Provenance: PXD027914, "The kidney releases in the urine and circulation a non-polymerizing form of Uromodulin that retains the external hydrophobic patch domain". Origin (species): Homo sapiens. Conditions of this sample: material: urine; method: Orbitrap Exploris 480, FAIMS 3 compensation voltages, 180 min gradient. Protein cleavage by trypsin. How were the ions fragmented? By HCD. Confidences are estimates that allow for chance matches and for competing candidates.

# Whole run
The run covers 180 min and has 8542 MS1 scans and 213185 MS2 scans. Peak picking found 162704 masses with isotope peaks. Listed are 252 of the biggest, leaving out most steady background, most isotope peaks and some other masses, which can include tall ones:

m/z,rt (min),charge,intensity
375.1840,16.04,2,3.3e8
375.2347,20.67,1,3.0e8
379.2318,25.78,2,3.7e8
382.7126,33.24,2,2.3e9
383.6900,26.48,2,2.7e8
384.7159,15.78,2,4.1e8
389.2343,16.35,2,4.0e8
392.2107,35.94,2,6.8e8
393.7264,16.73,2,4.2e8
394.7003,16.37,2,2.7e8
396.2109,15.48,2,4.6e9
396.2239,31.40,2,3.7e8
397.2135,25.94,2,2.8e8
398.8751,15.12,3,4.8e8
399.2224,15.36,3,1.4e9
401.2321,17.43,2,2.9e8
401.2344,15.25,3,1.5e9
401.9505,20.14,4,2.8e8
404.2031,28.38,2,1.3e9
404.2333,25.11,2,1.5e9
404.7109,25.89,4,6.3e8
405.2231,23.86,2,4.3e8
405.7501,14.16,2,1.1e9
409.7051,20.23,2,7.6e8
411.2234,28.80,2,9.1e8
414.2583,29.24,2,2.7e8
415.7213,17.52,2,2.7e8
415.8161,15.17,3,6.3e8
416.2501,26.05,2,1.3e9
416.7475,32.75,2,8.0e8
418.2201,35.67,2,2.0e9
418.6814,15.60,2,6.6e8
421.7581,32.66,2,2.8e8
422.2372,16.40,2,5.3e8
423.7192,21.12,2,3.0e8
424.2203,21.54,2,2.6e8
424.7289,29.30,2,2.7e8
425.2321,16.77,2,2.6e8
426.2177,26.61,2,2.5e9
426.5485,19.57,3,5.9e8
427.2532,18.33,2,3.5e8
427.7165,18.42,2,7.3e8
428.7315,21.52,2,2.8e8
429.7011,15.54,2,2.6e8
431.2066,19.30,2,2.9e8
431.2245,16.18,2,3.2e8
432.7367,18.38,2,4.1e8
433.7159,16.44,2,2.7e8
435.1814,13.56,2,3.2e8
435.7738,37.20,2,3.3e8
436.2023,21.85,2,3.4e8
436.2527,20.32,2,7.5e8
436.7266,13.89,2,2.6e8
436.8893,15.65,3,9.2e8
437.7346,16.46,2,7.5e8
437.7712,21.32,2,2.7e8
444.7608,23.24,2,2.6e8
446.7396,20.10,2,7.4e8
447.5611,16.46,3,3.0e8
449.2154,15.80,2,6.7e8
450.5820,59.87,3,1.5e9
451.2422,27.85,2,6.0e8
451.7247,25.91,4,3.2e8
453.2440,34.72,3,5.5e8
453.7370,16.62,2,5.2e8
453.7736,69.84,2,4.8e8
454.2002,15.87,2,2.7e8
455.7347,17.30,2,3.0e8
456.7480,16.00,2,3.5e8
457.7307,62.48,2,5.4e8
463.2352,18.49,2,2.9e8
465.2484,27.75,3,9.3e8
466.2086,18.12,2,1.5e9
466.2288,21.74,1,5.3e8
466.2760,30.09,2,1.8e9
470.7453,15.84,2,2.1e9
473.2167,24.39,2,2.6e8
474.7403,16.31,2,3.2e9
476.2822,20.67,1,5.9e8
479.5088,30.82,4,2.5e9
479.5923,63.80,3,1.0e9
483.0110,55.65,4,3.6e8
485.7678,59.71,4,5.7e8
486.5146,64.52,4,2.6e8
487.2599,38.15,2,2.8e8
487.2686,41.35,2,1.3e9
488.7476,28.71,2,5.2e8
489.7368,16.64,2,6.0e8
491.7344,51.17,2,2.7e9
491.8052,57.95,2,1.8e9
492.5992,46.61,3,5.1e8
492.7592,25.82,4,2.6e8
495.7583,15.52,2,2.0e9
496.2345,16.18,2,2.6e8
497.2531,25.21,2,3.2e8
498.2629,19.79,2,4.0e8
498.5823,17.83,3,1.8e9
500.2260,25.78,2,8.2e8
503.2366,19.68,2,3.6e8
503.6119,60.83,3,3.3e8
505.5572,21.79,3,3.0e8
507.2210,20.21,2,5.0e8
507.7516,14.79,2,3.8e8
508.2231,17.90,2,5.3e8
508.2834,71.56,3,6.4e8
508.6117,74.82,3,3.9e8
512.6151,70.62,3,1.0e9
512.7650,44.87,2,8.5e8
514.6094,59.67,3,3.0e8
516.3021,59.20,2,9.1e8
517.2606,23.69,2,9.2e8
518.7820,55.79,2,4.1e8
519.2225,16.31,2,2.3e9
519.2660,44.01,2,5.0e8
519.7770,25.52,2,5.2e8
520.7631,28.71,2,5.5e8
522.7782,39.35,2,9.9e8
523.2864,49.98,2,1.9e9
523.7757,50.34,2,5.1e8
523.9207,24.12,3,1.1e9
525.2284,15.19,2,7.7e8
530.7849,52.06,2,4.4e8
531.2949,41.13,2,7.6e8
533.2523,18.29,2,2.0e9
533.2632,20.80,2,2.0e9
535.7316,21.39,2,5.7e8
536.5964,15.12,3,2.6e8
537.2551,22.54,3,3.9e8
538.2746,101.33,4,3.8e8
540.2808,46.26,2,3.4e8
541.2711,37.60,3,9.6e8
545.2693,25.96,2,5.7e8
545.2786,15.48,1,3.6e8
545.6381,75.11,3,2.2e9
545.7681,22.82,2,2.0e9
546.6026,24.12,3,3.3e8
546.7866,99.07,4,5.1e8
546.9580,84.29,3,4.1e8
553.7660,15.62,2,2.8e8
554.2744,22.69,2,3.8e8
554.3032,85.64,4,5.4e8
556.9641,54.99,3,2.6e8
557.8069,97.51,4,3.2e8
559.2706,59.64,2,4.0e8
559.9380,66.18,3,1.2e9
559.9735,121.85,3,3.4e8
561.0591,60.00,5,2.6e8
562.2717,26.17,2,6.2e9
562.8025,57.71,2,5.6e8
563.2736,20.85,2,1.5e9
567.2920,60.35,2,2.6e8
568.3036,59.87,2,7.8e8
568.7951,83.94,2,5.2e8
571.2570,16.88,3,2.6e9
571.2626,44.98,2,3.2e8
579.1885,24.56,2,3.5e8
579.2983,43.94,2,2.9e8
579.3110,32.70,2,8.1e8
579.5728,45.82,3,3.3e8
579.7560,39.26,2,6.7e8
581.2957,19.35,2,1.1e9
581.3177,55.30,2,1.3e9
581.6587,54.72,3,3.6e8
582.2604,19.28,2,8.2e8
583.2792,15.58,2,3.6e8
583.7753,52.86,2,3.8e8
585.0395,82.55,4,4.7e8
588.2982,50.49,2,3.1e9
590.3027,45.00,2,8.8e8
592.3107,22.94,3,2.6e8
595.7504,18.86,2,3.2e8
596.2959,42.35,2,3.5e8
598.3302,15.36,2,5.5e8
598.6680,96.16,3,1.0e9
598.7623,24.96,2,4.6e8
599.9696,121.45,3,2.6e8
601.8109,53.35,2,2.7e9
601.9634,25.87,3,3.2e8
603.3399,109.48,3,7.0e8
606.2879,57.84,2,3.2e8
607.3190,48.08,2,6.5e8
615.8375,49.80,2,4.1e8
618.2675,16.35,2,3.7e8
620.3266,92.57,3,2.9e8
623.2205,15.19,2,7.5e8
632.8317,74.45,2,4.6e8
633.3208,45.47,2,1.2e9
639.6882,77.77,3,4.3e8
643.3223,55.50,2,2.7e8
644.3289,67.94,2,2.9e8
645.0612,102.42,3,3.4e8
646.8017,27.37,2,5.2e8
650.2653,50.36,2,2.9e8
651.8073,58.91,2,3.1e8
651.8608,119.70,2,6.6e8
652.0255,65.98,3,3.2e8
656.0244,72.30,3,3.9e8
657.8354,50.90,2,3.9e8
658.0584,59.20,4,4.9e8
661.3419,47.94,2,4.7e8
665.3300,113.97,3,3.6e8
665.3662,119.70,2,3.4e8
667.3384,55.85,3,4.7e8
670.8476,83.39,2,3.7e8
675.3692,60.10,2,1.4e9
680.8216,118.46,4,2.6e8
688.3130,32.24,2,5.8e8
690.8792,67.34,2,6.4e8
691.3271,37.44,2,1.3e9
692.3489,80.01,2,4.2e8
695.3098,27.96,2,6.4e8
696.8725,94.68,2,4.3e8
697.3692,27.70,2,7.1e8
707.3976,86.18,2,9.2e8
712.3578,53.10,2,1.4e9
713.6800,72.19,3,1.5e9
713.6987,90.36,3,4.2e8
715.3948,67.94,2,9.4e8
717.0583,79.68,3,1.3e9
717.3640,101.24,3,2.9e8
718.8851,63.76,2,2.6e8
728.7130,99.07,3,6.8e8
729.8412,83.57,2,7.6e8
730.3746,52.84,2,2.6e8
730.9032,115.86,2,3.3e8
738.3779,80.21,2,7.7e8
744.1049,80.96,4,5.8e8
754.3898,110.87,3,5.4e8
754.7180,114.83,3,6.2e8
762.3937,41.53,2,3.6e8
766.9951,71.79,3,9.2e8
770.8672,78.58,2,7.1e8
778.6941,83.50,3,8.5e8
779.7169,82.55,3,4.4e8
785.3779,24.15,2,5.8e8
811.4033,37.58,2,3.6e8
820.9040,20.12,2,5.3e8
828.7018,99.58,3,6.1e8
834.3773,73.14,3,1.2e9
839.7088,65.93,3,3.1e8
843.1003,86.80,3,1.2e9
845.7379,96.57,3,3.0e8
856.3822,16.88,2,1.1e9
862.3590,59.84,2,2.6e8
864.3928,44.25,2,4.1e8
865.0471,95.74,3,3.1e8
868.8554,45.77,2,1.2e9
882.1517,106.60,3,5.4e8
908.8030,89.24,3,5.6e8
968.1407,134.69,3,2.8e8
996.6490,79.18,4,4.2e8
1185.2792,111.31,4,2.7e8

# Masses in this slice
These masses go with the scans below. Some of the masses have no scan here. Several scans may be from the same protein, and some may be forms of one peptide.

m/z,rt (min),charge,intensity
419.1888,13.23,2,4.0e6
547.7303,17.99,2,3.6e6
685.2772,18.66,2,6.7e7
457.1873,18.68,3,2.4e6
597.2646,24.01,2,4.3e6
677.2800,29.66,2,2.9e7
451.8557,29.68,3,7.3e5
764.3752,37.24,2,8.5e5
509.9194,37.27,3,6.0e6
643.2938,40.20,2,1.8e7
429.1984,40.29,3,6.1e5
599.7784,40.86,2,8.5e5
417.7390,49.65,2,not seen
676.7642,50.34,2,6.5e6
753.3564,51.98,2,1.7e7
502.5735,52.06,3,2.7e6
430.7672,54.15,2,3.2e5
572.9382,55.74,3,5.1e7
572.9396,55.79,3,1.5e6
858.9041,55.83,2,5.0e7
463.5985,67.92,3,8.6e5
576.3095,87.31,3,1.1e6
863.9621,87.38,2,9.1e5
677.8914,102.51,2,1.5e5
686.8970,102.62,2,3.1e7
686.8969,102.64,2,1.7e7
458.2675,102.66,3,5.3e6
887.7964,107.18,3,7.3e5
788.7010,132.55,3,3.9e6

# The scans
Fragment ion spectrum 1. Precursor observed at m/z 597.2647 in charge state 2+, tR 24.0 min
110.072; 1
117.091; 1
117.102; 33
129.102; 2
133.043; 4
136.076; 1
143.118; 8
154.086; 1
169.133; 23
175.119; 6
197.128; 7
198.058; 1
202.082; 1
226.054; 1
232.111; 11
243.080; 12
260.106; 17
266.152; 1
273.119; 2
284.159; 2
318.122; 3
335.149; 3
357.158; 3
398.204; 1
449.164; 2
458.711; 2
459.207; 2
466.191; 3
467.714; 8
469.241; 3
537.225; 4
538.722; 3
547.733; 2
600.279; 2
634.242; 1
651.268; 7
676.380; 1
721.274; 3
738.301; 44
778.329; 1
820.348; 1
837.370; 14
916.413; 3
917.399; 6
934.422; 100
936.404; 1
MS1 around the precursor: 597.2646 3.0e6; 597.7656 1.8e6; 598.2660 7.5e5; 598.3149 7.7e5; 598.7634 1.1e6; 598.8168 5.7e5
Peptide: VC[+57.0215]PVSNAMC[+57.0215]R, probability 99%
From: EGF-containing fibulin-like extracellular matrix protein 1 (EFEMP1, Q12805)
Marked peaks: 133.043 = immonium C(cam); 169.133 = int PV-CO; 175.119 = y1; 197.128 = int PV; 202.082 = int SN; 232.111 = a2; 260.106 = b2; 266.152 = int PVS-H2O; 273.119 = int SNA; 284.159 = int PVS; 318.122 = y2-NH3; 335.149 = y2; 357.158 = b3; 398.204 = int PVSN; 449.164 = y3-NH3; 458.711 = y8-H2O^2; 459.207 = y8-NH3^2; 466.191 = y3; 467.714 = y8^2; 469.241 = int PVSNA; 537.225 = y4; 538.722 = y9-H2O^2; 547.733 = y9^2; 600.279 = int PVSNAM; 634.242 = y5-NH3; 651.268 = y5; 721.274 = y6-NH3; 738.301 = y6; 820.348 = y7-NH3; 837.370 = y7; 916.413 = y8-H2O; 917.399 = y8-NH3; 934.422 = y8

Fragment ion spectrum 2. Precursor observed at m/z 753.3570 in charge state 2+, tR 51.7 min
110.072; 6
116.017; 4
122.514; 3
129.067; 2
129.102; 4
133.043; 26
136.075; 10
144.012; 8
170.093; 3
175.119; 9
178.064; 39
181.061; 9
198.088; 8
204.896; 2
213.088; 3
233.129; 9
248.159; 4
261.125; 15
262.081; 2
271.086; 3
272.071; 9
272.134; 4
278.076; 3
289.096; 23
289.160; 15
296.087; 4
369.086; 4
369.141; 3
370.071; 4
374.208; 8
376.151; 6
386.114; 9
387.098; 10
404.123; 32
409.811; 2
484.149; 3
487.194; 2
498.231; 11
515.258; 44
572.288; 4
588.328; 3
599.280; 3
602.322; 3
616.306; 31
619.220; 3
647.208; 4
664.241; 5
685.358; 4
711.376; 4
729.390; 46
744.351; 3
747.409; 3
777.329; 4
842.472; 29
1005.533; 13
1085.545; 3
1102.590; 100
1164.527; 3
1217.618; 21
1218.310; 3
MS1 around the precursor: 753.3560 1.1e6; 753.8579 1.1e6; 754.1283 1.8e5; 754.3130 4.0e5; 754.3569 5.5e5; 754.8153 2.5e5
Peptide: C[+57.0215]QDPYILTPENR, probability 99%
From: EGF-containing fibulin-like extracellular matrix protein 1 (EFEMP1, Q12805)
Marked peaks: 133.043 = a1; 136.075 = immonium Y; 175.119 = y1; 213.088 = int DP; 233.129 = int PY-CO; 261.125 = int PY; 271.086 = b2-H2O; 272.071 = b2-NH3; 272.134 = y2-NH3; 289.096 = b2; 289.160 = y2; 374.208 = int PYI; 376.151 = int DPY; 386.114 = b3-H2O; 387.098 = b3-NH3; 404.123 = b3; 484.149 = b4-NH3; 498.231 = y4-NH3; 515.258 = y4; 599.280 = y5-NH3; 616.306 = y5; 647.208 = b5-NH3; 664.241 = b5; 711.376 = y6-H2O; 729.390 = y6; 744.351 = precursor-H2O^2; 777.329 = b6; 842.472 = y7; 1005.533 = y8; 1102.590 = y9; 1217.618 = y10

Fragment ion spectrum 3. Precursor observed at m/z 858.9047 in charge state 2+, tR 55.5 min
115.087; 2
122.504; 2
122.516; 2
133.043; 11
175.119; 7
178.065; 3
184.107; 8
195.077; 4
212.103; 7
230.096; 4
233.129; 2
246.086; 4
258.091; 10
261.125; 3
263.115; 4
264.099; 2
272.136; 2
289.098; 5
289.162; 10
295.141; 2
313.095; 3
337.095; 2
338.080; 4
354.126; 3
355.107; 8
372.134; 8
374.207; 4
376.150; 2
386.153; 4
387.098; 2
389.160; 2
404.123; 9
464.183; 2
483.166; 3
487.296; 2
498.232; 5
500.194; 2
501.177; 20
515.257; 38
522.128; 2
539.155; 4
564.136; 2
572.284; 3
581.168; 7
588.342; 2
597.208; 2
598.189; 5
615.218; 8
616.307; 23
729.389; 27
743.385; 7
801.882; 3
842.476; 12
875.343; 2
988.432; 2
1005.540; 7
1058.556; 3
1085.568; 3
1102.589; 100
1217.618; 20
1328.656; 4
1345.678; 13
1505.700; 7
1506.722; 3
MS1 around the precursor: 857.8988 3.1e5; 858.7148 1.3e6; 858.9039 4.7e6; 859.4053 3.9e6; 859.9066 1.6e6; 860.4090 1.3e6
Relative to scan 2, this peptide measures about 211.10 Da heavier. The peaks in common include scan 2's y2, y4, y5, y6, y7, y8, y9 and y10. Shifted by that mass: scan 2's b2 to 500.194 (b4 here), b3 to 615.218 (b5 here), b5 to 875.343 (b7 here).
Peptide: NPC[+57.0215]QDPYILTPENR, probability 99%
From: EGF-containing fibulin-like extracellular matrix protein 1 (EFEMP1, Q12805)
Marked peaks: 133.043 = immonium C(cam); 175.119 = y1; 184.107 = a2; 195.077 = b2-NH3; 212.103 = b2; 230.096 = int PC[+57.0215]-CO; 233.129 = int PY-CO; 258.091 = int PC[+57.0215]; 261.125 = int PY; 272.136 = y2-NH3; 289.098 = int C[+57.0215]Q; 289.162 = y2; 354.126 = b3-H2O; 355.107 = b3-NH3; 372.134 = b3; 374.207 = int PYI; 376.150 = int DPY; 404.123 = int C[+57.0215]QD; 483.166 = b4-NH3; 498.232 = y4-NH3; 500.194 = b4; 501.177 = int PC[+57.0215]QD; 515.257 = y4; 588.342 = int PYILT; 597.208 = b5-H2O; 598.189 = b5-NH3; 615.218 = b5; 616.307 = y5; 729.389 = y6; 801.882 = y13^2; 842.476 = y7; 875.343 = b7; 1005.540 = y8; 1085.568 = y9-NH3; 1102.589 = y9; 1217.618 = y10; 1328.656 = y11-NH3; 1345.678 = y11; 1505.700 = y12

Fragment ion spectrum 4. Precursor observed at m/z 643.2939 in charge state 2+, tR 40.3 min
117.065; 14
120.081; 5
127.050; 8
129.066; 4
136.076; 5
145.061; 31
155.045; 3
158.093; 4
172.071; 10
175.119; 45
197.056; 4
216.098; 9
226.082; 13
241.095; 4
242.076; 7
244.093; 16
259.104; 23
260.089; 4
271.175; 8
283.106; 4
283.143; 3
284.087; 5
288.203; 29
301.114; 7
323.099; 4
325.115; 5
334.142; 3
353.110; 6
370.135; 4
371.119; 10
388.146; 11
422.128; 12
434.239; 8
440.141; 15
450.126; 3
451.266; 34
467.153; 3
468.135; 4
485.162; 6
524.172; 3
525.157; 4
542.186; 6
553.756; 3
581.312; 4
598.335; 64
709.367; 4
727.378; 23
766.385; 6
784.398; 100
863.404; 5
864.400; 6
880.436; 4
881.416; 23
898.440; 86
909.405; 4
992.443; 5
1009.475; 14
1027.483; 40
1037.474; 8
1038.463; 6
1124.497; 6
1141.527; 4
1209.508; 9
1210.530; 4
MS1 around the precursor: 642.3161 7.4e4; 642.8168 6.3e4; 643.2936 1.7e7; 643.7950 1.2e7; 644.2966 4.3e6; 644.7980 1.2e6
Peptide: SGNENGEFYLR, probability 99%
From: EGF-containing fibulin-like extracellular matrix protein 1 (EFEMP1, Q12805)
Marked peaks: 117.065 = a2; 120.081 = immonium F; 127.050 = b2-H2O; 136.076 = immonium Y; 145.061 = b2; 158.093 = y1-NH3; 172.071 = int GN; 175.119 = y1; 216.098 = int NE-CO; 226.082 = int NE-H2O; 241.095 = b3-H2O; 242.076 = b3-NH3; 244.093 = int NE; 259.104 = b3; 271.175 = y2-NH3; 283.106 = int GNE-H2O; 288.203 = y2; 301.114 = int GNE; 334.142 = int GEF; 370.135 = b4-H2O; 371.119 = b4-NH3; 388.146 = b4; 434.239 = y3-NH3; 451.266 = y3; 485.162 = b5-NH3; 542.186 = b6-NH3; 581.312 = y4-NH3; 598.335 = y4; 709.367 = y5-H2O; 727.378 = y5; 766.385 = y6-H2O; 784.398 = y6; 880.436 = y7-H2O; 881.416 = y7-NH3; 898.440 = y7; 1009.475 = y8-H2O; 1027.483 = y8; 1124.497 = y9-NH3; 1141.527 = y9

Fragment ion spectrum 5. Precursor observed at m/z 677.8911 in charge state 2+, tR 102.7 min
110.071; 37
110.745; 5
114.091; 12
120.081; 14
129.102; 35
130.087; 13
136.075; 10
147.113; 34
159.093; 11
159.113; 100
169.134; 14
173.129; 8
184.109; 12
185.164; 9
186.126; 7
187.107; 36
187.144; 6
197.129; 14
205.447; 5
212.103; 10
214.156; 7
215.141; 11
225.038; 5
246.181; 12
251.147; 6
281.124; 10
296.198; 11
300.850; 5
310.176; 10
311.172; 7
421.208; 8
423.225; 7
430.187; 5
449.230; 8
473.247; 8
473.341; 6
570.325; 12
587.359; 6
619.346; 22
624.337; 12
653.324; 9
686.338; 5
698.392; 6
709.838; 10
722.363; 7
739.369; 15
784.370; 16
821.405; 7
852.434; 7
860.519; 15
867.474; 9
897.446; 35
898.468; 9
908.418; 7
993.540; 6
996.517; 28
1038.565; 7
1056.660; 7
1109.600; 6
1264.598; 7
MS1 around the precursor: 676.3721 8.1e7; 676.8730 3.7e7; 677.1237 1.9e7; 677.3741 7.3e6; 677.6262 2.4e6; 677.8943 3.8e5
Peptide: QT[-18.0106]SPVSAMLVLVK, probability 50%; or QTS[-18.0106]PVSAMLVLVK, probability 40%
Same sequence; the site is what is uncertain.
From: EGF-containing fibulin-like extracellular matrix protein 1 (EFEMP1, Q12805)
Marked peaks for the leading candidate: 129.102 = y1-H2O; 130.087 = y1-NH3; 147.113 = y1; 184.109 = a2; 212.103 = b2; 246.181 = y2; 281.124 = b3-H2O; 653.324 = b7; 784.370 = b8; 860.519 = y8; 897.446 = b9; 996.517 = b10; 1056.660 = y10; 1109.600 = b11

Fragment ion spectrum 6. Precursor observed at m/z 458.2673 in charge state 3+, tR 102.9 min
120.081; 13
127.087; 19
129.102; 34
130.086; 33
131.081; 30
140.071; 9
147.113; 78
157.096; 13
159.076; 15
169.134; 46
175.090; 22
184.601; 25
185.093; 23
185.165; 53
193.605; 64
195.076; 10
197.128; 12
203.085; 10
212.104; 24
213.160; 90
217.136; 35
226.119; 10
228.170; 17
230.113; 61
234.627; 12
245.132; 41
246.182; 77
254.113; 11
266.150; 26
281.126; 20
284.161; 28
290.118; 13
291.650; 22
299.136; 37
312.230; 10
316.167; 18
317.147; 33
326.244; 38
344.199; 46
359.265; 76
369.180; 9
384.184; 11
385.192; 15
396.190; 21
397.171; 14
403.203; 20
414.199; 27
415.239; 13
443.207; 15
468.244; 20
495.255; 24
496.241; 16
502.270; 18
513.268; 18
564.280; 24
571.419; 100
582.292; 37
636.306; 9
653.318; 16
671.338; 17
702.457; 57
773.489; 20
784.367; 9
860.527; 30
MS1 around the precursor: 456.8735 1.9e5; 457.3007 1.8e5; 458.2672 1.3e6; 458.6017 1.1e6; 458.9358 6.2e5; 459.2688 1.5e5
Peptide: QTSPVSAMLVLVK, probability 99%
From: EGF-containing fibulin-like extracellular matrix protein 1 (EFEMP1, Q12805)
Marked peaks: 129.102 = y1-H2O; 130.086 = y1-NH3; 131.081 = int SA-CO; 147.113 = y1; 157.096 = int SP-CO; 159.076 = int SA; 169.134 = int PV-CO; 175.090 = int AM-CO; 185.093 = int SP; 185.165 = int LV-CO; 197.128 = int PV; 203.085 = int AM; 212.104 = b2-H2O; 213.160 = int LV; 217.136 = int ML-CO; 228.170 = y2-H2O; 230.113 = b2; 245.132 = int ML; 246.182 = y2; 266.150 = int SPV-H2O; 284.161 = int SPV; 290.118 = int SAM; 299.136 = b3-H2O; 312.230 = int VLV; 316.167 = int AML; 317.147 = b3; 326.244 = int LVL; 344.199 = int MLV; 359.265 = y3; 396.190 = b4-H2O; 397.171 = b4-NH3; 403.203 = int SAML; 414.199 = b4; 415.239 = int AMLV; 495.255 = b5-H2O; 496.241 = b5-NH3; 513.268 = b5; 571.419 = y5; 582.292 = b6-H2O; 653.318 = b7-H2O; 671.338 = b7; 702.457 = y6; 773.489 = y7; 784.367 = b8-H2O; 860.527 = y8

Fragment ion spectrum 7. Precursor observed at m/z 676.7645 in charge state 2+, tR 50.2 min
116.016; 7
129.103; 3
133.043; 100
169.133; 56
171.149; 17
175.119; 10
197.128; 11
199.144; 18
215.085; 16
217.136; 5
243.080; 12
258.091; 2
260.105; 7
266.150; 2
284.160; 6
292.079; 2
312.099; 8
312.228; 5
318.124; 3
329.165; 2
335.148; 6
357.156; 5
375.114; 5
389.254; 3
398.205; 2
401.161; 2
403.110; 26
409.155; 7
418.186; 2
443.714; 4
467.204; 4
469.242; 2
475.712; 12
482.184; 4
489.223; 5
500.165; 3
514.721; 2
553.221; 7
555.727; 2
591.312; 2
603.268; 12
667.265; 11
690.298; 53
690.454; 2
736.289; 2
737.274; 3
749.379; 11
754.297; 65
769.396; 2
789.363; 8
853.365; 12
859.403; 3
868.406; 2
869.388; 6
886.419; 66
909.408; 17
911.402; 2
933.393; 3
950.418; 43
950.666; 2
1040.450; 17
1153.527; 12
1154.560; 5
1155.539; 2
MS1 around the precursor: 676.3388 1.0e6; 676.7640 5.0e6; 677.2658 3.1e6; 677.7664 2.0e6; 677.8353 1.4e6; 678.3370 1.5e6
Peptide: C[+39.9949]VC[+57.0215]PVSNAM[+15.9949]C[+57.0215]R, probability 75%; or anything else, probability 25%
From: EGF-containing fibulin-like extracellular matrix protein 1 (EFEMP1, Q12805), if the peptide is right
Marked peaks: 116.016 = a1; 133.043 = immonium C(cam); 175.119 = y1; 215.085 = a2; 243.080 = b2; 266.150 = int PVS-H2O; 284.160 = int PVS; 318.124 = y2-NH3; 335.148 = y2; 357.156 = int VC[+57.0215]P; 375.114 = a3; 398.205 = int PVSN; 403.110 = b3; 418.186 = y3-CH4SO; 443.714 = y8-CH4SO^2; 467.204 = y8-NH3^2; 469.242 = int PVSNA; 475.712 = y8^2; 482.184 = y3; 489.223 = y4-CH4SO; 500.165 = b4; 553.221 = y4; 555.727 = y9^2; 603.268 = y5-CH4SO; 667.265 = y5; 690.298 = y6-CH4SO; 736.289 = y6-H2O; 737.274 = y6-NH3; 754.297 = y6; 789.363 = y7-CH4SO; 853.365 = y7; 886.419 = y8-CH4SO; 933.393 = y8-NH3; 950.418 = y8

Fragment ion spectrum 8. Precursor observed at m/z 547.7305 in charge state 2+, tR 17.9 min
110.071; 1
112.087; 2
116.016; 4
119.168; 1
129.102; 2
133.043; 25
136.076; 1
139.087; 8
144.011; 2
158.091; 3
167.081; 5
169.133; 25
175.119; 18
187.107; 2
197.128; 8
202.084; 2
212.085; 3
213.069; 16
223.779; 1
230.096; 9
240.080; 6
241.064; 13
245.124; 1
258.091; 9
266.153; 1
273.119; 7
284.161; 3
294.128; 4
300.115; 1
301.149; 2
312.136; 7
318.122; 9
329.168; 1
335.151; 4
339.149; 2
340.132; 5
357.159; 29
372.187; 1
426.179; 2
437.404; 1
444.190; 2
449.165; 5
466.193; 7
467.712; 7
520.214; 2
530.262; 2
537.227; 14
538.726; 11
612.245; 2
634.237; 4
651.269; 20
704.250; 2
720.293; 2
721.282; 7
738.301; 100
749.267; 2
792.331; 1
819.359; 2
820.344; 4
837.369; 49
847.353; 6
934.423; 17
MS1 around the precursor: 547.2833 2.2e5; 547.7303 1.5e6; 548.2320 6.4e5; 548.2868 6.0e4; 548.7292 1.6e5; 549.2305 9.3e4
Against scan 1, the neutral mass is about 99.07 Da lighter. Recurring here: scan 1's y2, y3, y4, y5, y6, y7, y8 and y8^2. Shifted by that mass: that scan's b3 to 258.091 (b2 here).
Peptide: C[+57.0215]PVSNAMC[+57.0215]R, probability 99%
From: EGF-containing fibulin-like extracellular matrix protein 1 (EFEMP1, Q12805)
Marked peaks: 112.087 = immonium R-NH3; 133.043 = a1; 158.091 = y1-NH3; 169.133 = int PV-CO; 175.119 = y1; 187.107 = int VS; 197.128 = int PV; 202.084 = int SN; 230.096 = a2; 240.080 = b2-H2O; 258.091 = b2; 273.119 = int SNA; 284.161 = int PVS; 301.149 = int VSN; 318.122 = y2-NH3; 335.151 = y2; 339.149 = b3-H2O; 357.159 = b3; 372.187 = int VSNA; 426.179 = b4-H2O; 444.190 = b4; 449.165 = y3-NH3; 466.193 = y3; 467.712 = y8^2; 537.227 = y4; 538.726 = precursor-H2O^2; 612.245 = b6-NH3; 634.237 = y5-NH3; 651.269 = y5; 720.293 = y6-H2O; 721.282 = y6-NH3; 738.301 = y6; 819.359 = y7-H2O; 820.344 = y7-NH3; 837.369 = y7; 934.423 = y8

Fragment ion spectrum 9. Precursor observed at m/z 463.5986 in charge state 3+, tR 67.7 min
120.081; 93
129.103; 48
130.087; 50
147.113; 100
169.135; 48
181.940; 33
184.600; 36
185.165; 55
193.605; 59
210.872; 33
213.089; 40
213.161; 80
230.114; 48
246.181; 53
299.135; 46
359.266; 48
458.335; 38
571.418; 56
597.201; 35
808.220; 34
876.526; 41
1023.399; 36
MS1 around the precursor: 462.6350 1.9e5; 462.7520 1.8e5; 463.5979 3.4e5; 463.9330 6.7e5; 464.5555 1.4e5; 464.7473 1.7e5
Compared with scan 6, this peptide measures about 15.99 Da heavier. The peaks in common include that scan's b2, y1, y2, y3 and y5. Moved by the same mass: that scan's y8 to 876.526.
Peptide: QTSPVSAM[+15.9949]LVLVK, probability 99%
From: EGF-containing fibulin-like extracellular matrix protein 1 (EFEMP1, Q12805)
Marked peaks: 129.103 = y1-H2O; 130.087 = y1-NH3; 147.113 = y1; 185.165 = int LV-CO; 213.089 = b2-NH3; 213.161 = int LV; 230.114 = b2; 246.181 = y2; 299.135 = b3-H2O; 359.266 = y3; 458.335 = y4; 571.418 = y5; 876.526 = y8

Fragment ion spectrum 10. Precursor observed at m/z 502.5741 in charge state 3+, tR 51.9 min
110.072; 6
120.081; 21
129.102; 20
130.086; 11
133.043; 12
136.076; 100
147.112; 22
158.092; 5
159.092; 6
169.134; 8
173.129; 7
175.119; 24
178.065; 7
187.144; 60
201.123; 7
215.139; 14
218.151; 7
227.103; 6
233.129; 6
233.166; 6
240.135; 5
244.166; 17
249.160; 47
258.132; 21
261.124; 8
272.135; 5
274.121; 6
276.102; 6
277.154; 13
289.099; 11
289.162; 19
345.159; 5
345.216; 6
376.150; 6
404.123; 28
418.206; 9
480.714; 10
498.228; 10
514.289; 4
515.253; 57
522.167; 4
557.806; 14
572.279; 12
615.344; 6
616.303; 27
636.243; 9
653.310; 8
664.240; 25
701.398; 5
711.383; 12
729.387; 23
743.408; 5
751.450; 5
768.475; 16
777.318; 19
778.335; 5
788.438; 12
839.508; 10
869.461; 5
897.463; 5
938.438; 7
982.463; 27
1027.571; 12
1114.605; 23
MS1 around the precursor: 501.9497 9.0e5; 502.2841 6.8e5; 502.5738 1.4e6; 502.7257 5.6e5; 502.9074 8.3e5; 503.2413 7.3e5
The same neutral mass as scan 2, in a different charge state and at about the same time. Shared peaks include that scan's b3, b5, b6, y1, y2, y4, y5 and y6.
Peptide: C[+57.0215]QDPYILTPENR, probability 99%
From: EGF-containing fibulin-like extracellular matrix protein 1 (EFEMP1, Q12805)
Marked peaks: 133.043 = a1; 136.076 = immonium Y; 158.092 = y1-NH3; 175.119 = y1; 187.144 = int LT-CO; 215.139 = int LT; 227.103 = int PE; 233.129 = int PY-CO; 249.160 = int YI-CO; 258.132 = y4^2; 261.124 = int PY; 272.135 = y2-NH3; 277.154 = int YI; 289.099 = b2; 289.162 = y2; 376.150 = int DPY; 404.123 = b3; 418.206 = y3; 498.228 = y4-NH3; 515.253 = y4; 616.303 = y5; 636.243 = a5; 664.240 = b5; 711.383 = y6-H2O; 729.387 = y6; 777.318 = b6

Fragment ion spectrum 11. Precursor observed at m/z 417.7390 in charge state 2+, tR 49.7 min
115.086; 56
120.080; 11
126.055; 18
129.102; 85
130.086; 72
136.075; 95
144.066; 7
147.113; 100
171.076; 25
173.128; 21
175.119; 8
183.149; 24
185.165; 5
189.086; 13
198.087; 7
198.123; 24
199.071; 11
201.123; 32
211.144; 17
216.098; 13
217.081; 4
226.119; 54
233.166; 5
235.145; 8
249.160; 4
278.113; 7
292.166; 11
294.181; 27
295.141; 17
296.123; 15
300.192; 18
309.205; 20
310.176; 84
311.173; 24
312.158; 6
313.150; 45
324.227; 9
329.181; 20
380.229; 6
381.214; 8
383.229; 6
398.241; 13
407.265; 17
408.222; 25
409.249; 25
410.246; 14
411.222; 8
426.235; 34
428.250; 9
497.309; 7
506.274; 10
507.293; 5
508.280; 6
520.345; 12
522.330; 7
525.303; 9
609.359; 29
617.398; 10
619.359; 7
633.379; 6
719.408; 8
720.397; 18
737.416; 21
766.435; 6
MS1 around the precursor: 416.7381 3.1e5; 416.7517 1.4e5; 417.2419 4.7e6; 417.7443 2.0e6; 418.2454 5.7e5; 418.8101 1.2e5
Peptide: PQSIVYK, probability 99%
From: EGF-containing fibulin-like extracellular matrix protein 1 (EFEMP1, Q12805)
Marked peaks: 129.102 = y1-H2O; 130.086 = y1-NH3; 136.075 = immonium Y; 147.113 = y1; 173.128 = int SI-CO; 198.087 = int QS-H2O; 198.123 = a2; 201.123 = int SI; 216.098 = int QS; 226.119 = b2; 292.166 = y2-H2O; 295.141 = b3-H2O; 296.123 = b3-NH3; 300.192 = int SIV; 310.176 = y2; 311.173 = int QSI-H2O; 313.150 = b3; 329.181 = int QSI; 398.241 = a4; 408.222 = b4-H2O; 409.249 = y3; 426.235 = b4; 428.250 = int QSIV; 497.309 = a5; 507.293 = b5-H2O; 508.280 = b5-NH3; 522.330 = y4; 525.303 = b5; 609.359 = y5; 719.408 = y6-H2O; 720.397 = y6-NH3; 737.416 = y6

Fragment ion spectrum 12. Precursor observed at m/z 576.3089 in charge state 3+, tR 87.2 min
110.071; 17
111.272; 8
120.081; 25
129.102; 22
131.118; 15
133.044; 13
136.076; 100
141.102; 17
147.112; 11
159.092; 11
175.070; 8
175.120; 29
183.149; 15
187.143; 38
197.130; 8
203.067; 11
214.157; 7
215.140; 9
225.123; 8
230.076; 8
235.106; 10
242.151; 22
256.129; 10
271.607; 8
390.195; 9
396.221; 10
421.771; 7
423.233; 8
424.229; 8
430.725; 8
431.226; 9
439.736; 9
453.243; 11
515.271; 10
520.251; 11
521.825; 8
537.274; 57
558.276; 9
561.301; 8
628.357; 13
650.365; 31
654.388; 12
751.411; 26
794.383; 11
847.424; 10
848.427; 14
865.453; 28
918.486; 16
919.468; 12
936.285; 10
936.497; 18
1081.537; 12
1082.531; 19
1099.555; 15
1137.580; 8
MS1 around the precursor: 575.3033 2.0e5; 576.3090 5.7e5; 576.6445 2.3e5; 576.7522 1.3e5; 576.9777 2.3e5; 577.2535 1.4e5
Peptide: IQATTIYANTINTFR, probability 99%
From: EGF-containing fibulin-like extracellular matrix protein 1 (EFEMP1, Q12805)
Marked peaks: 120.081 = immonium F; 136.076 = immonium Y; 175.120 = y1; 187.143 = int TI-CO; 197.130 = int TI-H2O; 214.157 = a2; 215.140 = int TI; 225.123 = b2-NH3; 235.106 = int YA; 242.151 = b2; 396.221 = b4-H2O; 423.233 = y3; 424.229 = y7-H2O^2; 520.251 = y4-NH3; 537.274 = y4; 628.357 = b6; 650.365 = y5; 751.411 = y6; 848.427 = y7-NH3; 865.453 = y7; 918.486 = y8-H2O; 919.468 = y8-NH3; 936.497 = y8; 1081.537 = y9-H2O; 1082.531 = y9-NH3; 1099.555 = y9

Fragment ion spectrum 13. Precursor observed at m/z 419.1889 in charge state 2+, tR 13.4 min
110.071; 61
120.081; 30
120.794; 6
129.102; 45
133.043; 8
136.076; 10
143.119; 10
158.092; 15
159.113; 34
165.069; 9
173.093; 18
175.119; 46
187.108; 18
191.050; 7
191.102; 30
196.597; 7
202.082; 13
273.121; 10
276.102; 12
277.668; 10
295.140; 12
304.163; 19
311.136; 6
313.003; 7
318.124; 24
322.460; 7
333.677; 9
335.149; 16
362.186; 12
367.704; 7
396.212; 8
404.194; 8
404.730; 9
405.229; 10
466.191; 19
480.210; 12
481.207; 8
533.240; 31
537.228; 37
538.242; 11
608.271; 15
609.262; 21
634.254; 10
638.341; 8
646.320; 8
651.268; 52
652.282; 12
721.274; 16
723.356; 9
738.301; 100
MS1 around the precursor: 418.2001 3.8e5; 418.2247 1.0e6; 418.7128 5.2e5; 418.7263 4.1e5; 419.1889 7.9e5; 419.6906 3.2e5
Compared with scan 8, the neutral mass is about 257.08 Da lighter. Recurring here: that scan's y1, y2, y3, y4, y5 and y6. Moved by the same mass: that scan's b4 to 187.108 (b2 here).
Peptide: VSNAMC[+57.0215]R, probability 99%
From: EGF-containing fibulin-like extracellular matrix protein 1 (EFEMP1, Q12805)
Marked peaks: 133.043 = immonium C(cam); 158.092 = y1-NH3; 159.113 = a2; 175.119 = y1; 187.108 = b2; 202.082 = int SN; 273.121 = int SNA; 318.124 = y2-NH3; 335.149 = y2; 466.191 = y3; 537.228 = y4; 651.268 = y5; 721.274 = y6-NH3; 738.301 = y6

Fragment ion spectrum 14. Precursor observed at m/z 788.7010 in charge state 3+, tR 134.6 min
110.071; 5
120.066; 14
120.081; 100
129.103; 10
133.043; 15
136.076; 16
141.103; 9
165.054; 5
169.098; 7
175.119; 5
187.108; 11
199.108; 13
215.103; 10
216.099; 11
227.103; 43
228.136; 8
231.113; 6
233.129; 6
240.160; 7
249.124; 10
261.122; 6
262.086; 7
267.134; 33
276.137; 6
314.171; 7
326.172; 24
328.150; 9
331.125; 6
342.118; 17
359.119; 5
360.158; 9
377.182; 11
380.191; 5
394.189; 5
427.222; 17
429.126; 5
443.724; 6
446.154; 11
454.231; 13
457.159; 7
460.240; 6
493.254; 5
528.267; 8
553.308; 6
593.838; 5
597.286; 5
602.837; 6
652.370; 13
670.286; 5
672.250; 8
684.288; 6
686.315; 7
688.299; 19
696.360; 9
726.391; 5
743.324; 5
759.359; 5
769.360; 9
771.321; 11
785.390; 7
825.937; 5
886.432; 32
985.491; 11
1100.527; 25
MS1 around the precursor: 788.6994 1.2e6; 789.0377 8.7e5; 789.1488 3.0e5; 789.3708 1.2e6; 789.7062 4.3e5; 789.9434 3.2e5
Peptide: TPEVTC[+57.0215]VVVDVSQDDPEVQFT, probability 99%
Marked peaks: 120.066 = y1; 120.081 = immonium F; 133.043 = immonium C(cam); 169.098 = int VS-H2O; 187.108 = int VS; 199.108 = b2; 215.103 = int VD; 216.099 = int SQ; 227.103 = int PE; 228.136 = int VQ; 249.124 = y2-H2O; 262.086 = int TC[+57.0215]; 267.134 = y2; 276.137 = int QF; 314.171 = int VVD; 326.172 = int PEV; 328.150 = b3; 331.125 = int SQD; 359.119 = int QDD; 377.182 = y3-H2O; 427.222 = b4; 446.154 = int SQDD; 454.231 = int PEVQ; 457.159 = int DDPE; 528.267 = b5; 670.286 = b6-H2O; 686.315 = int PEVTC[+57.0215]V; 688.299 = b6; 769.360 = b7-H2O; 886.432 = b8; 985.491 = b9; 1100.527 = b10

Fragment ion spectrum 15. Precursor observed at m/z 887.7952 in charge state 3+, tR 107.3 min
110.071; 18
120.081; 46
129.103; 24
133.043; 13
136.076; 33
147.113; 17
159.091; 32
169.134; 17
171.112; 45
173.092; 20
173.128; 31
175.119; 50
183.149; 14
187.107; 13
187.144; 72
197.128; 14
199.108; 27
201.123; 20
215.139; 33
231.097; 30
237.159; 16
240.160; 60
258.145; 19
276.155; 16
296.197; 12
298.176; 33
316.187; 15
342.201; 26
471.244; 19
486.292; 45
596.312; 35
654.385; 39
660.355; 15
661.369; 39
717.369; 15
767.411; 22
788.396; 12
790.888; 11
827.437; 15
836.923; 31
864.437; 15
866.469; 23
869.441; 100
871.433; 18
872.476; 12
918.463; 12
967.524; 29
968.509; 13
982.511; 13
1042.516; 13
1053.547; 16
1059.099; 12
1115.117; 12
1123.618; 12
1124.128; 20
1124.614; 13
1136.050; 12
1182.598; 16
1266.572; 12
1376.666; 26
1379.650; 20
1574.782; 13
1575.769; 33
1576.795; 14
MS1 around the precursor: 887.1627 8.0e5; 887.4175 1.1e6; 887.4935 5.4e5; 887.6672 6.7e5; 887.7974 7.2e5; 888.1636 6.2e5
Peptide: SLSGPREHIVDLEM[+15.9949]LTVSSIGTFR at M+1, probability 90%
From: EGF-containing fibulin-like extracellular matrix protein 1 (EFEMP1, Q12805)
Marked peaks: 110.071 = immonium H; 120.081 = immonium F; 173.128 = a2; 175.119 = y1; 201.123 = b2; 258.145 = int LSG; 596.312 = b11^2; 717.369 = b13^2; 767.411 = y7; 790.888 = b14^2; 864.437 = b8; 866.469 = y8; 967.524 = y9; 982.511 = b18-NH3^2

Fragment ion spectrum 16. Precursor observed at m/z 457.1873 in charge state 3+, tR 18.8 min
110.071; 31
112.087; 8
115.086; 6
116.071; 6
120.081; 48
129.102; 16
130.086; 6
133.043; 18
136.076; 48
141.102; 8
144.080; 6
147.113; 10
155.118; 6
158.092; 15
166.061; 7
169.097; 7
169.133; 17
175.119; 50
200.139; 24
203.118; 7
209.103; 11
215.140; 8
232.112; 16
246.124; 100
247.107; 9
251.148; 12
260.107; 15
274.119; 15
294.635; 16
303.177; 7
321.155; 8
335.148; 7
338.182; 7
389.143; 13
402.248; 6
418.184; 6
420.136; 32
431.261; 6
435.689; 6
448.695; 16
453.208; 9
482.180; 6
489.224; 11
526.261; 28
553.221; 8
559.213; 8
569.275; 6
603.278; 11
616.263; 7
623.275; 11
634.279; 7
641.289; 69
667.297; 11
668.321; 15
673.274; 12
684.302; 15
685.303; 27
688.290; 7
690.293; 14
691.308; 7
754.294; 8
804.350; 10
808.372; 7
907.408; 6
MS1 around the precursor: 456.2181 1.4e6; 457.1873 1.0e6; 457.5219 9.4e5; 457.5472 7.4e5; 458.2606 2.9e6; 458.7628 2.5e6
Peptide: C[+57.0215]VC[+57.0215]PVSNAM[+15.9949]C[+57.0215]R, probability 99%
From: EGF-containing fibulin-like extracellular matrix protein 1 (EFEMP1, Q12805)
Marked peaks: 112.087 = immonium R-NH3; 133.043 = a1; 158.092 = y1-NH3; 175.119 = y1; 232.112 = a2; 260.107 = b2; 335.148 = y2; 418.184 = y7-H2O^2; 420.136 = b3; 482.180 = y3; 489.224 = y4-CH4SO; 553.221 = y4; 616.263 = b5; 690.293 = y6-CH4SO; 754.294 = y6

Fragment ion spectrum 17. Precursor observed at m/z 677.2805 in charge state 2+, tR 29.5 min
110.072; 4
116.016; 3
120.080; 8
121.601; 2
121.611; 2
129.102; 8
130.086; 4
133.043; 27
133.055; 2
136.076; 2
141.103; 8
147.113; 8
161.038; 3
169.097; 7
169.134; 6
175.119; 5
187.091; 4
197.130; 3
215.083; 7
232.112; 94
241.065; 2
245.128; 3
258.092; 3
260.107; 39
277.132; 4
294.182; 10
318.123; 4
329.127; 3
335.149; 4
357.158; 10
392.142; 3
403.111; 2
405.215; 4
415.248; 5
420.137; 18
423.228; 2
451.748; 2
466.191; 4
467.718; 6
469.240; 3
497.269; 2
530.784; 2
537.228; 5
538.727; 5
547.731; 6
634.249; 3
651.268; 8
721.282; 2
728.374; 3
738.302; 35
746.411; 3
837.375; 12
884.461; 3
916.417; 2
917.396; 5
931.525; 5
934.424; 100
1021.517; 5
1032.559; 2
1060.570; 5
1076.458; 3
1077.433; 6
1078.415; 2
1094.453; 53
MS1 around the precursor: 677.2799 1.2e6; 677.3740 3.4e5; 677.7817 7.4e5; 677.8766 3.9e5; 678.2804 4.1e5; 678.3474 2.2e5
Compared with scan 16, this peptide measures about 15.99 Da lighter. The peaks in common include scan 16's b2, b3, y1 and y2. Shifted by that mass: scan 16's y3 to 466.191, y4 to 537.228, y6 to 738.302.
Peptide: C[+57.0215]VC[+57.0215]PVSNAMC[+57.0215]R, probability 99%
From: EGF-containing fibulin-like extracellular matrix protein 1 (EFEMP1, Q12805)
Marked peaks: 133.043 = a1; 169.134 = int PV-CO; 175.119 = y1; 197.130 = int PV; 232.112 = a2; 258.092 = int C[+57.0215]P; 260.107 = b2; 318.123 = y2-NH3; 335.149 = y2; 357.158 = int VC[+57.0215]P; 392.142 = a3; 420.137 = b3; 466.191 = y3; 467.718 = y8^2; 469.240 = int PVSNA; 537.228 = y4; 538.727 = y9-H2O^2; 547.731 = y9^2; 634.249 = y5-NH3; 651.268 = y5; 721.282 = y6-NH3; 738.302 = y6; 837.375 = y7; 916.417 = y8-H2O; 917.396 = y8-NH3; 934.424 = y8; 1077.433 = y9-NH3; 1094.453 = y9

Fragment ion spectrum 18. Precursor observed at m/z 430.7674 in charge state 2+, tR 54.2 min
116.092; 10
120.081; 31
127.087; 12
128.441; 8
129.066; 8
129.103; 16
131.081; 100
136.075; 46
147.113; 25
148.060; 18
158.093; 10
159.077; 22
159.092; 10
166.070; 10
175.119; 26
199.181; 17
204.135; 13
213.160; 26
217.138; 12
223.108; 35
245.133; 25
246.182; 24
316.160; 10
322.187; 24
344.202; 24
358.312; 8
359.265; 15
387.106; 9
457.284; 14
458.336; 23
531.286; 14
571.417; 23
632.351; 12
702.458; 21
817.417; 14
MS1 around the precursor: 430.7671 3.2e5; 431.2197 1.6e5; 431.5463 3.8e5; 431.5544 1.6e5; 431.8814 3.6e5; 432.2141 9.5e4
Against scan 6, this peptide measures about 512.26 Da lighter. Shared peaks include scan 6's y1, y2, y3, y5 and y6. Shifted by that mass: scan 6's b7 to 159.077 (b2 here).
Peptide: SAMLVLVK, probability 99%
From: EGF-containing fibulin-like extracellular matrix protein 1 (EFEMP1, Q12805)
Marked peaks: 129.103 = y1-H2O; 131.081 = a2; 147.113 = y1; 159.077 = b2; 246.182 = y2; 344.202 = int MLV; 359.265 = y3; 457.284 = int MLVL; 458.336 = y4; 571.417 = y5; 702.458 = y6

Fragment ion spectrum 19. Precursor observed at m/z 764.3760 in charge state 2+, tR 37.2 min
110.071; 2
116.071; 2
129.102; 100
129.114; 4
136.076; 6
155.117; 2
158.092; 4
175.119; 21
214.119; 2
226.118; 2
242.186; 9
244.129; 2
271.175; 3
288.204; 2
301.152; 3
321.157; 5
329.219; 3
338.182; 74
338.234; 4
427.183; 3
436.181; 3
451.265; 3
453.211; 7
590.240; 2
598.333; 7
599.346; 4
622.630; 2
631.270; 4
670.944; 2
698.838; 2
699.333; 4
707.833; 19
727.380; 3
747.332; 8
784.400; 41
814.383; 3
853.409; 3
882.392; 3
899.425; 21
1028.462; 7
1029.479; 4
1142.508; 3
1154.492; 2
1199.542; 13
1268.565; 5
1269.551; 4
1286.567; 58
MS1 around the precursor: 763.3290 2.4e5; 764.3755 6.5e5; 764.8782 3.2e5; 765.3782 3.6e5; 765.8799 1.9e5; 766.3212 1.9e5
Relative to scan 4, this peptide measures about 242.16 Da heavier. Shared peaks include scan 4's y1, y2, y3, y4, y5 and y6.
Peptide: IKSGNEN[+0.9840]GEFYLR, probability 99%
From: EGF-containing fibulin-like extracellular matrix protein 1 (EFEMP1, Q12805)
Marked peaks: 129.114 = immonium R; 136.076 = immonium Y; 158.092 = y1-NH3; 175.119 = y1; 242.186 = b2; 271.175 = y2-NH3; 288.204 = y2; 329.219 = b3; 451.265 = y3; 598.333 = y4; 698.838 = y12-H2O^2; 707.833 = y12^2; 727.380 = y5; 784.400 = y6; 882.392 = y7-NH3; 899.425 = y7; 1028.462 = y8; 1142.508 = y9; 1199.542 = y10; 1268.565 = y11-H2O; 1269.551 = y11-NH3; 1286.567 = y11

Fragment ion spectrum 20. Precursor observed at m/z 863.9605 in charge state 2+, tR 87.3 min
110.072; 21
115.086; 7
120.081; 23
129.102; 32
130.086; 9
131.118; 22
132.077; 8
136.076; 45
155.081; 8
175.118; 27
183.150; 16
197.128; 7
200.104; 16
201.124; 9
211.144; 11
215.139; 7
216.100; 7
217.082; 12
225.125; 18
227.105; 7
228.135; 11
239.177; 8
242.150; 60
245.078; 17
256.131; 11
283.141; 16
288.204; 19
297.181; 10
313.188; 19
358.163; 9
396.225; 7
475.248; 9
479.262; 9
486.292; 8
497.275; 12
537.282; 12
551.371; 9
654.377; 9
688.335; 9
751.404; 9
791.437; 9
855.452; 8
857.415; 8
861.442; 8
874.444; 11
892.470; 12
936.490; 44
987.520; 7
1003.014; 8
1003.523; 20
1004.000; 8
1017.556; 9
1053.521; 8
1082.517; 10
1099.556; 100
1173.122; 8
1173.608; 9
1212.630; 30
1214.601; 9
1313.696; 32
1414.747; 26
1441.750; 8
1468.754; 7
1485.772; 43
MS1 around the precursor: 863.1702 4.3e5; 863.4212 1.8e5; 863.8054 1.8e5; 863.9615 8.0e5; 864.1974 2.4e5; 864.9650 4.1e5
The same neutral mass as scan 12, at another charge and at about the same time. Shared peaks include scan 12's b2, y1, y4, y6, y8 and y9.
Peptide: IQATTIYANTINTFR, probability 99%
From: EGF-containing fibulin-like extracellular matrix protein 1 (EFEMP1, Q12805)
Marked peaks: 120.081 = immonium F; 136.076 = immonium Y; 175.118 = y1; 197.128 = int TI-H2O; 200.104 = int QA; 215.139 = int TI; 216.100 = int NT; 225.125 = b2-NH3; 228.135 = int IN; 242.150 = b2; 313.188 = b3; 396.225 = b4-H2O; 497.275 = b5-H2O; 537.282 = y4; 751.404 = y6; 791.437 = b7; 855.452 = precursor-NH3^2; 936.490 = y8; 1082.517 = y9-NH3; 1099.556 = y9; 1173.608 = b11-NH3; 1212.630 = y10; 1313.696 = y11; 1414.747 = y12; 1468.754 = y13-NH3; 1485.772 = y13

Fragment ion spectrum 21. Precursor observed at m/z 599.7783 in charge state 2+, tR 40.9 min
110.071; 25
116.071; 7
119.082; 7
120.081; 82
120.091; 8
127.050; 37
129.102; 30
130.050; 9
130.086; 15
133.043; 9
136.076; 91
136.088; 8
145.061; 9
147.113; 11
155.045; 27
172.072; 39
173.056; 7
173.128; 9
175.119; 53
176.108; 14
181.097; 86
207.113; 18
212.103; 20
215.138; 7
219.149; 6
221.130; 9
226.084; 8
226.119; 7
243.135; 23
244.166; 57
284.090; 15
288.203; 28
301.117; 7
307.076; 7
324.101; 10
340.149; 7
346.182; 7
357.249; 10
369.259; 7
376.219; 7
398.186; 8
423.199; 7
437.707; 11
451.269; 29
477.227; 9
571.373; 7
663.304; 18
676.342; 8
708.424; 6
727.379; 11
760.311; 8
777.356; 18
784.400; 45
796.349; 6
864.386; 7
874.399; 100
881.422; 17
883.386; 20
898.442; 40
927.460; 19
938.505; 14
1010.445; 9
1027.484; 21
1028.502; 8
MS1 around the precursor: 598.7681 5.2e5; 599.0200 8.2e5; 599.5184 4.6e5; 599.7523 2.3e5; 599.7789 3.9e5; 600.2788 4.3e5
Compared with scan 4, this peptide measures about 87.03 Da lighter. Recurring here: that scan's y1, y2, y3, y5, y6, y7 and y8. Shifted by that mass: scan 4's b3 to 172.072 (b2 here), b4 to 301.117 (b3 here).
Peptide: GNENGEFYLR, probability 99%
From: EGF-containing fibulin-like extracellular matrix protein 1 (EFEMP1, Q12805)
Marked peaks: 120.081 = immonium F; 136.076 = immonium Y; 155.045 = b2-NH3; 172.072 = b2; 175.119 = y1; 284.090 = b3-NH3; 288.203 = y2; 301.117 = b3; 451.269 = y3; 727.379 = y5; 784.400 = y6; 881.422 = y7-NH3; 898.442 = y7; 1027.484 = y8

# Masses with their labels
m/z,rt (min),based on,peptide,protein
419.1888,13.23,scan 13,VSNAMC[+57.0215]R,EFEMP1
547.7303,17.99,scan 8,C[+57.0215]PVSNAMC[+57.0215]R,EFEMP1
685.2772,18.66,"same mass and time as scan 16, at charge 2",C[+57.0215]VC[+57.0215]PVSNAM[+15.9949]C[+57.0215]R,EFEMP1
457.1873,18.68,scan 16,C[+57.0215]VC[+57.0215]PVSNAM[+15.9949]C[+57.0215]R,EFEMP1
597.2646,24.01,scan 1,VC[+57.0215]PVSNAMC[+57.0215]R,EFEMP1
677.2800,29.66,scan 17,C[+57.0215]VC[+57.0215]PVSNAMC[+57.0215]R,EFEMP1
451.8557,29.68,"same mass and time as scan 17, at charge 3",C[+57.0215]VC[+57.0215]PVSNAMC[+57.0215]R,EFEMP1
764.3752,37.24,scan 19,IKSGNEN[+0.9840]GEFYLR,EFEMP1
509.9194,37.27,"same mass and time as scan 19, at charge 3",IKSGNEN[+0.9840]GEFYLR,EFEMP1
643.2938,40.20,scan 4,SGNENGEFYLR,EFEMP1
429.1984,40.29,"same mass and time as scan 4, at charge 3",SGNENGEFYLR,EFEMP1
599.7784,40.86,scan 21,GNENGEFYLR,EFEMP1
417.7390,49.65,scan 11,PQSIVYK,EFEMP1
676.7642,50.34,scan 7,C[+39.9949]VC[+57.0215]PVSNAM[+15.9949]C[+57.0215]R (uncertain),"EFEMP1, if the peptide is right"
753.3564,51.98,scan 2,C[+57.0215]QDPYILTPENR,EFEMP1
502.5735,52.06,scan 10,C[+57.0215]QDPYILTPENR,EFEMP1
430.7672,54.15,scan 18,SAMLVLVK,EFEMP1
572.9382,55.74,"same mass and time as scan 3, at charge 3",NPC[+57.0215]QDPYILTPENR,EFEMP1
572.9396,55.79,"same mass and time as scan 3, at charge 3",NPC[+57.0215]QDPYILTPENR,EFEMP1
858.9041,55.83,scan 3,NPC[+57.0215]QDPYILTPENR,EFEMP1
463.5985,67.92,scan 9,QTSPVSAM[+15.9949]LVLVK,EFEMP1
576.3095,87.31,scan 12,IQATTIYANTINTFR,EFEMP1
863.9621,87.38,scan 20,IQATTIYANTINTFR,EFEMP1
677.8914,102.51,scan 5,QT[-18.0106]SPVSAMLVLVK (site uncertain),EFEMP1
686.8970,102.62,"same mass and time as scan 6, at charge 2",QTSPVSAMLVLVK,EFEMP1
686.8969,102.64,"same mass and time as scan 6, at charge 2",QTSPVSAMLVLVK,EFEMP1
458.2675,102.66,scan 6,QTSPVSAMLVLVK,EFEMP1
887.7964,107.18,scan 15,SLSGPREHIVDLEM[+15.9949]LTVSSIGTFR at M+1,EFEMP1
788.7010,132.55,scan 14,TPEVTC[+57.0215]VVVDVSQDDPEVQFT,-

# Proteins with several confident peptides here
- Scans 1, 2, 3, 4, 5, 6, 8, 9, 10, 11, 12, 13, 15, 16, 17, 18, 19, 20 and 21: 14 peptides of EGF-containing fibulin-like extracellular matrix protein 1 (EFEMP1, Q12805). These scans cover residues 363-387, 390-396 and 413-477 of its 493 residues. Scan 7 may belong here too.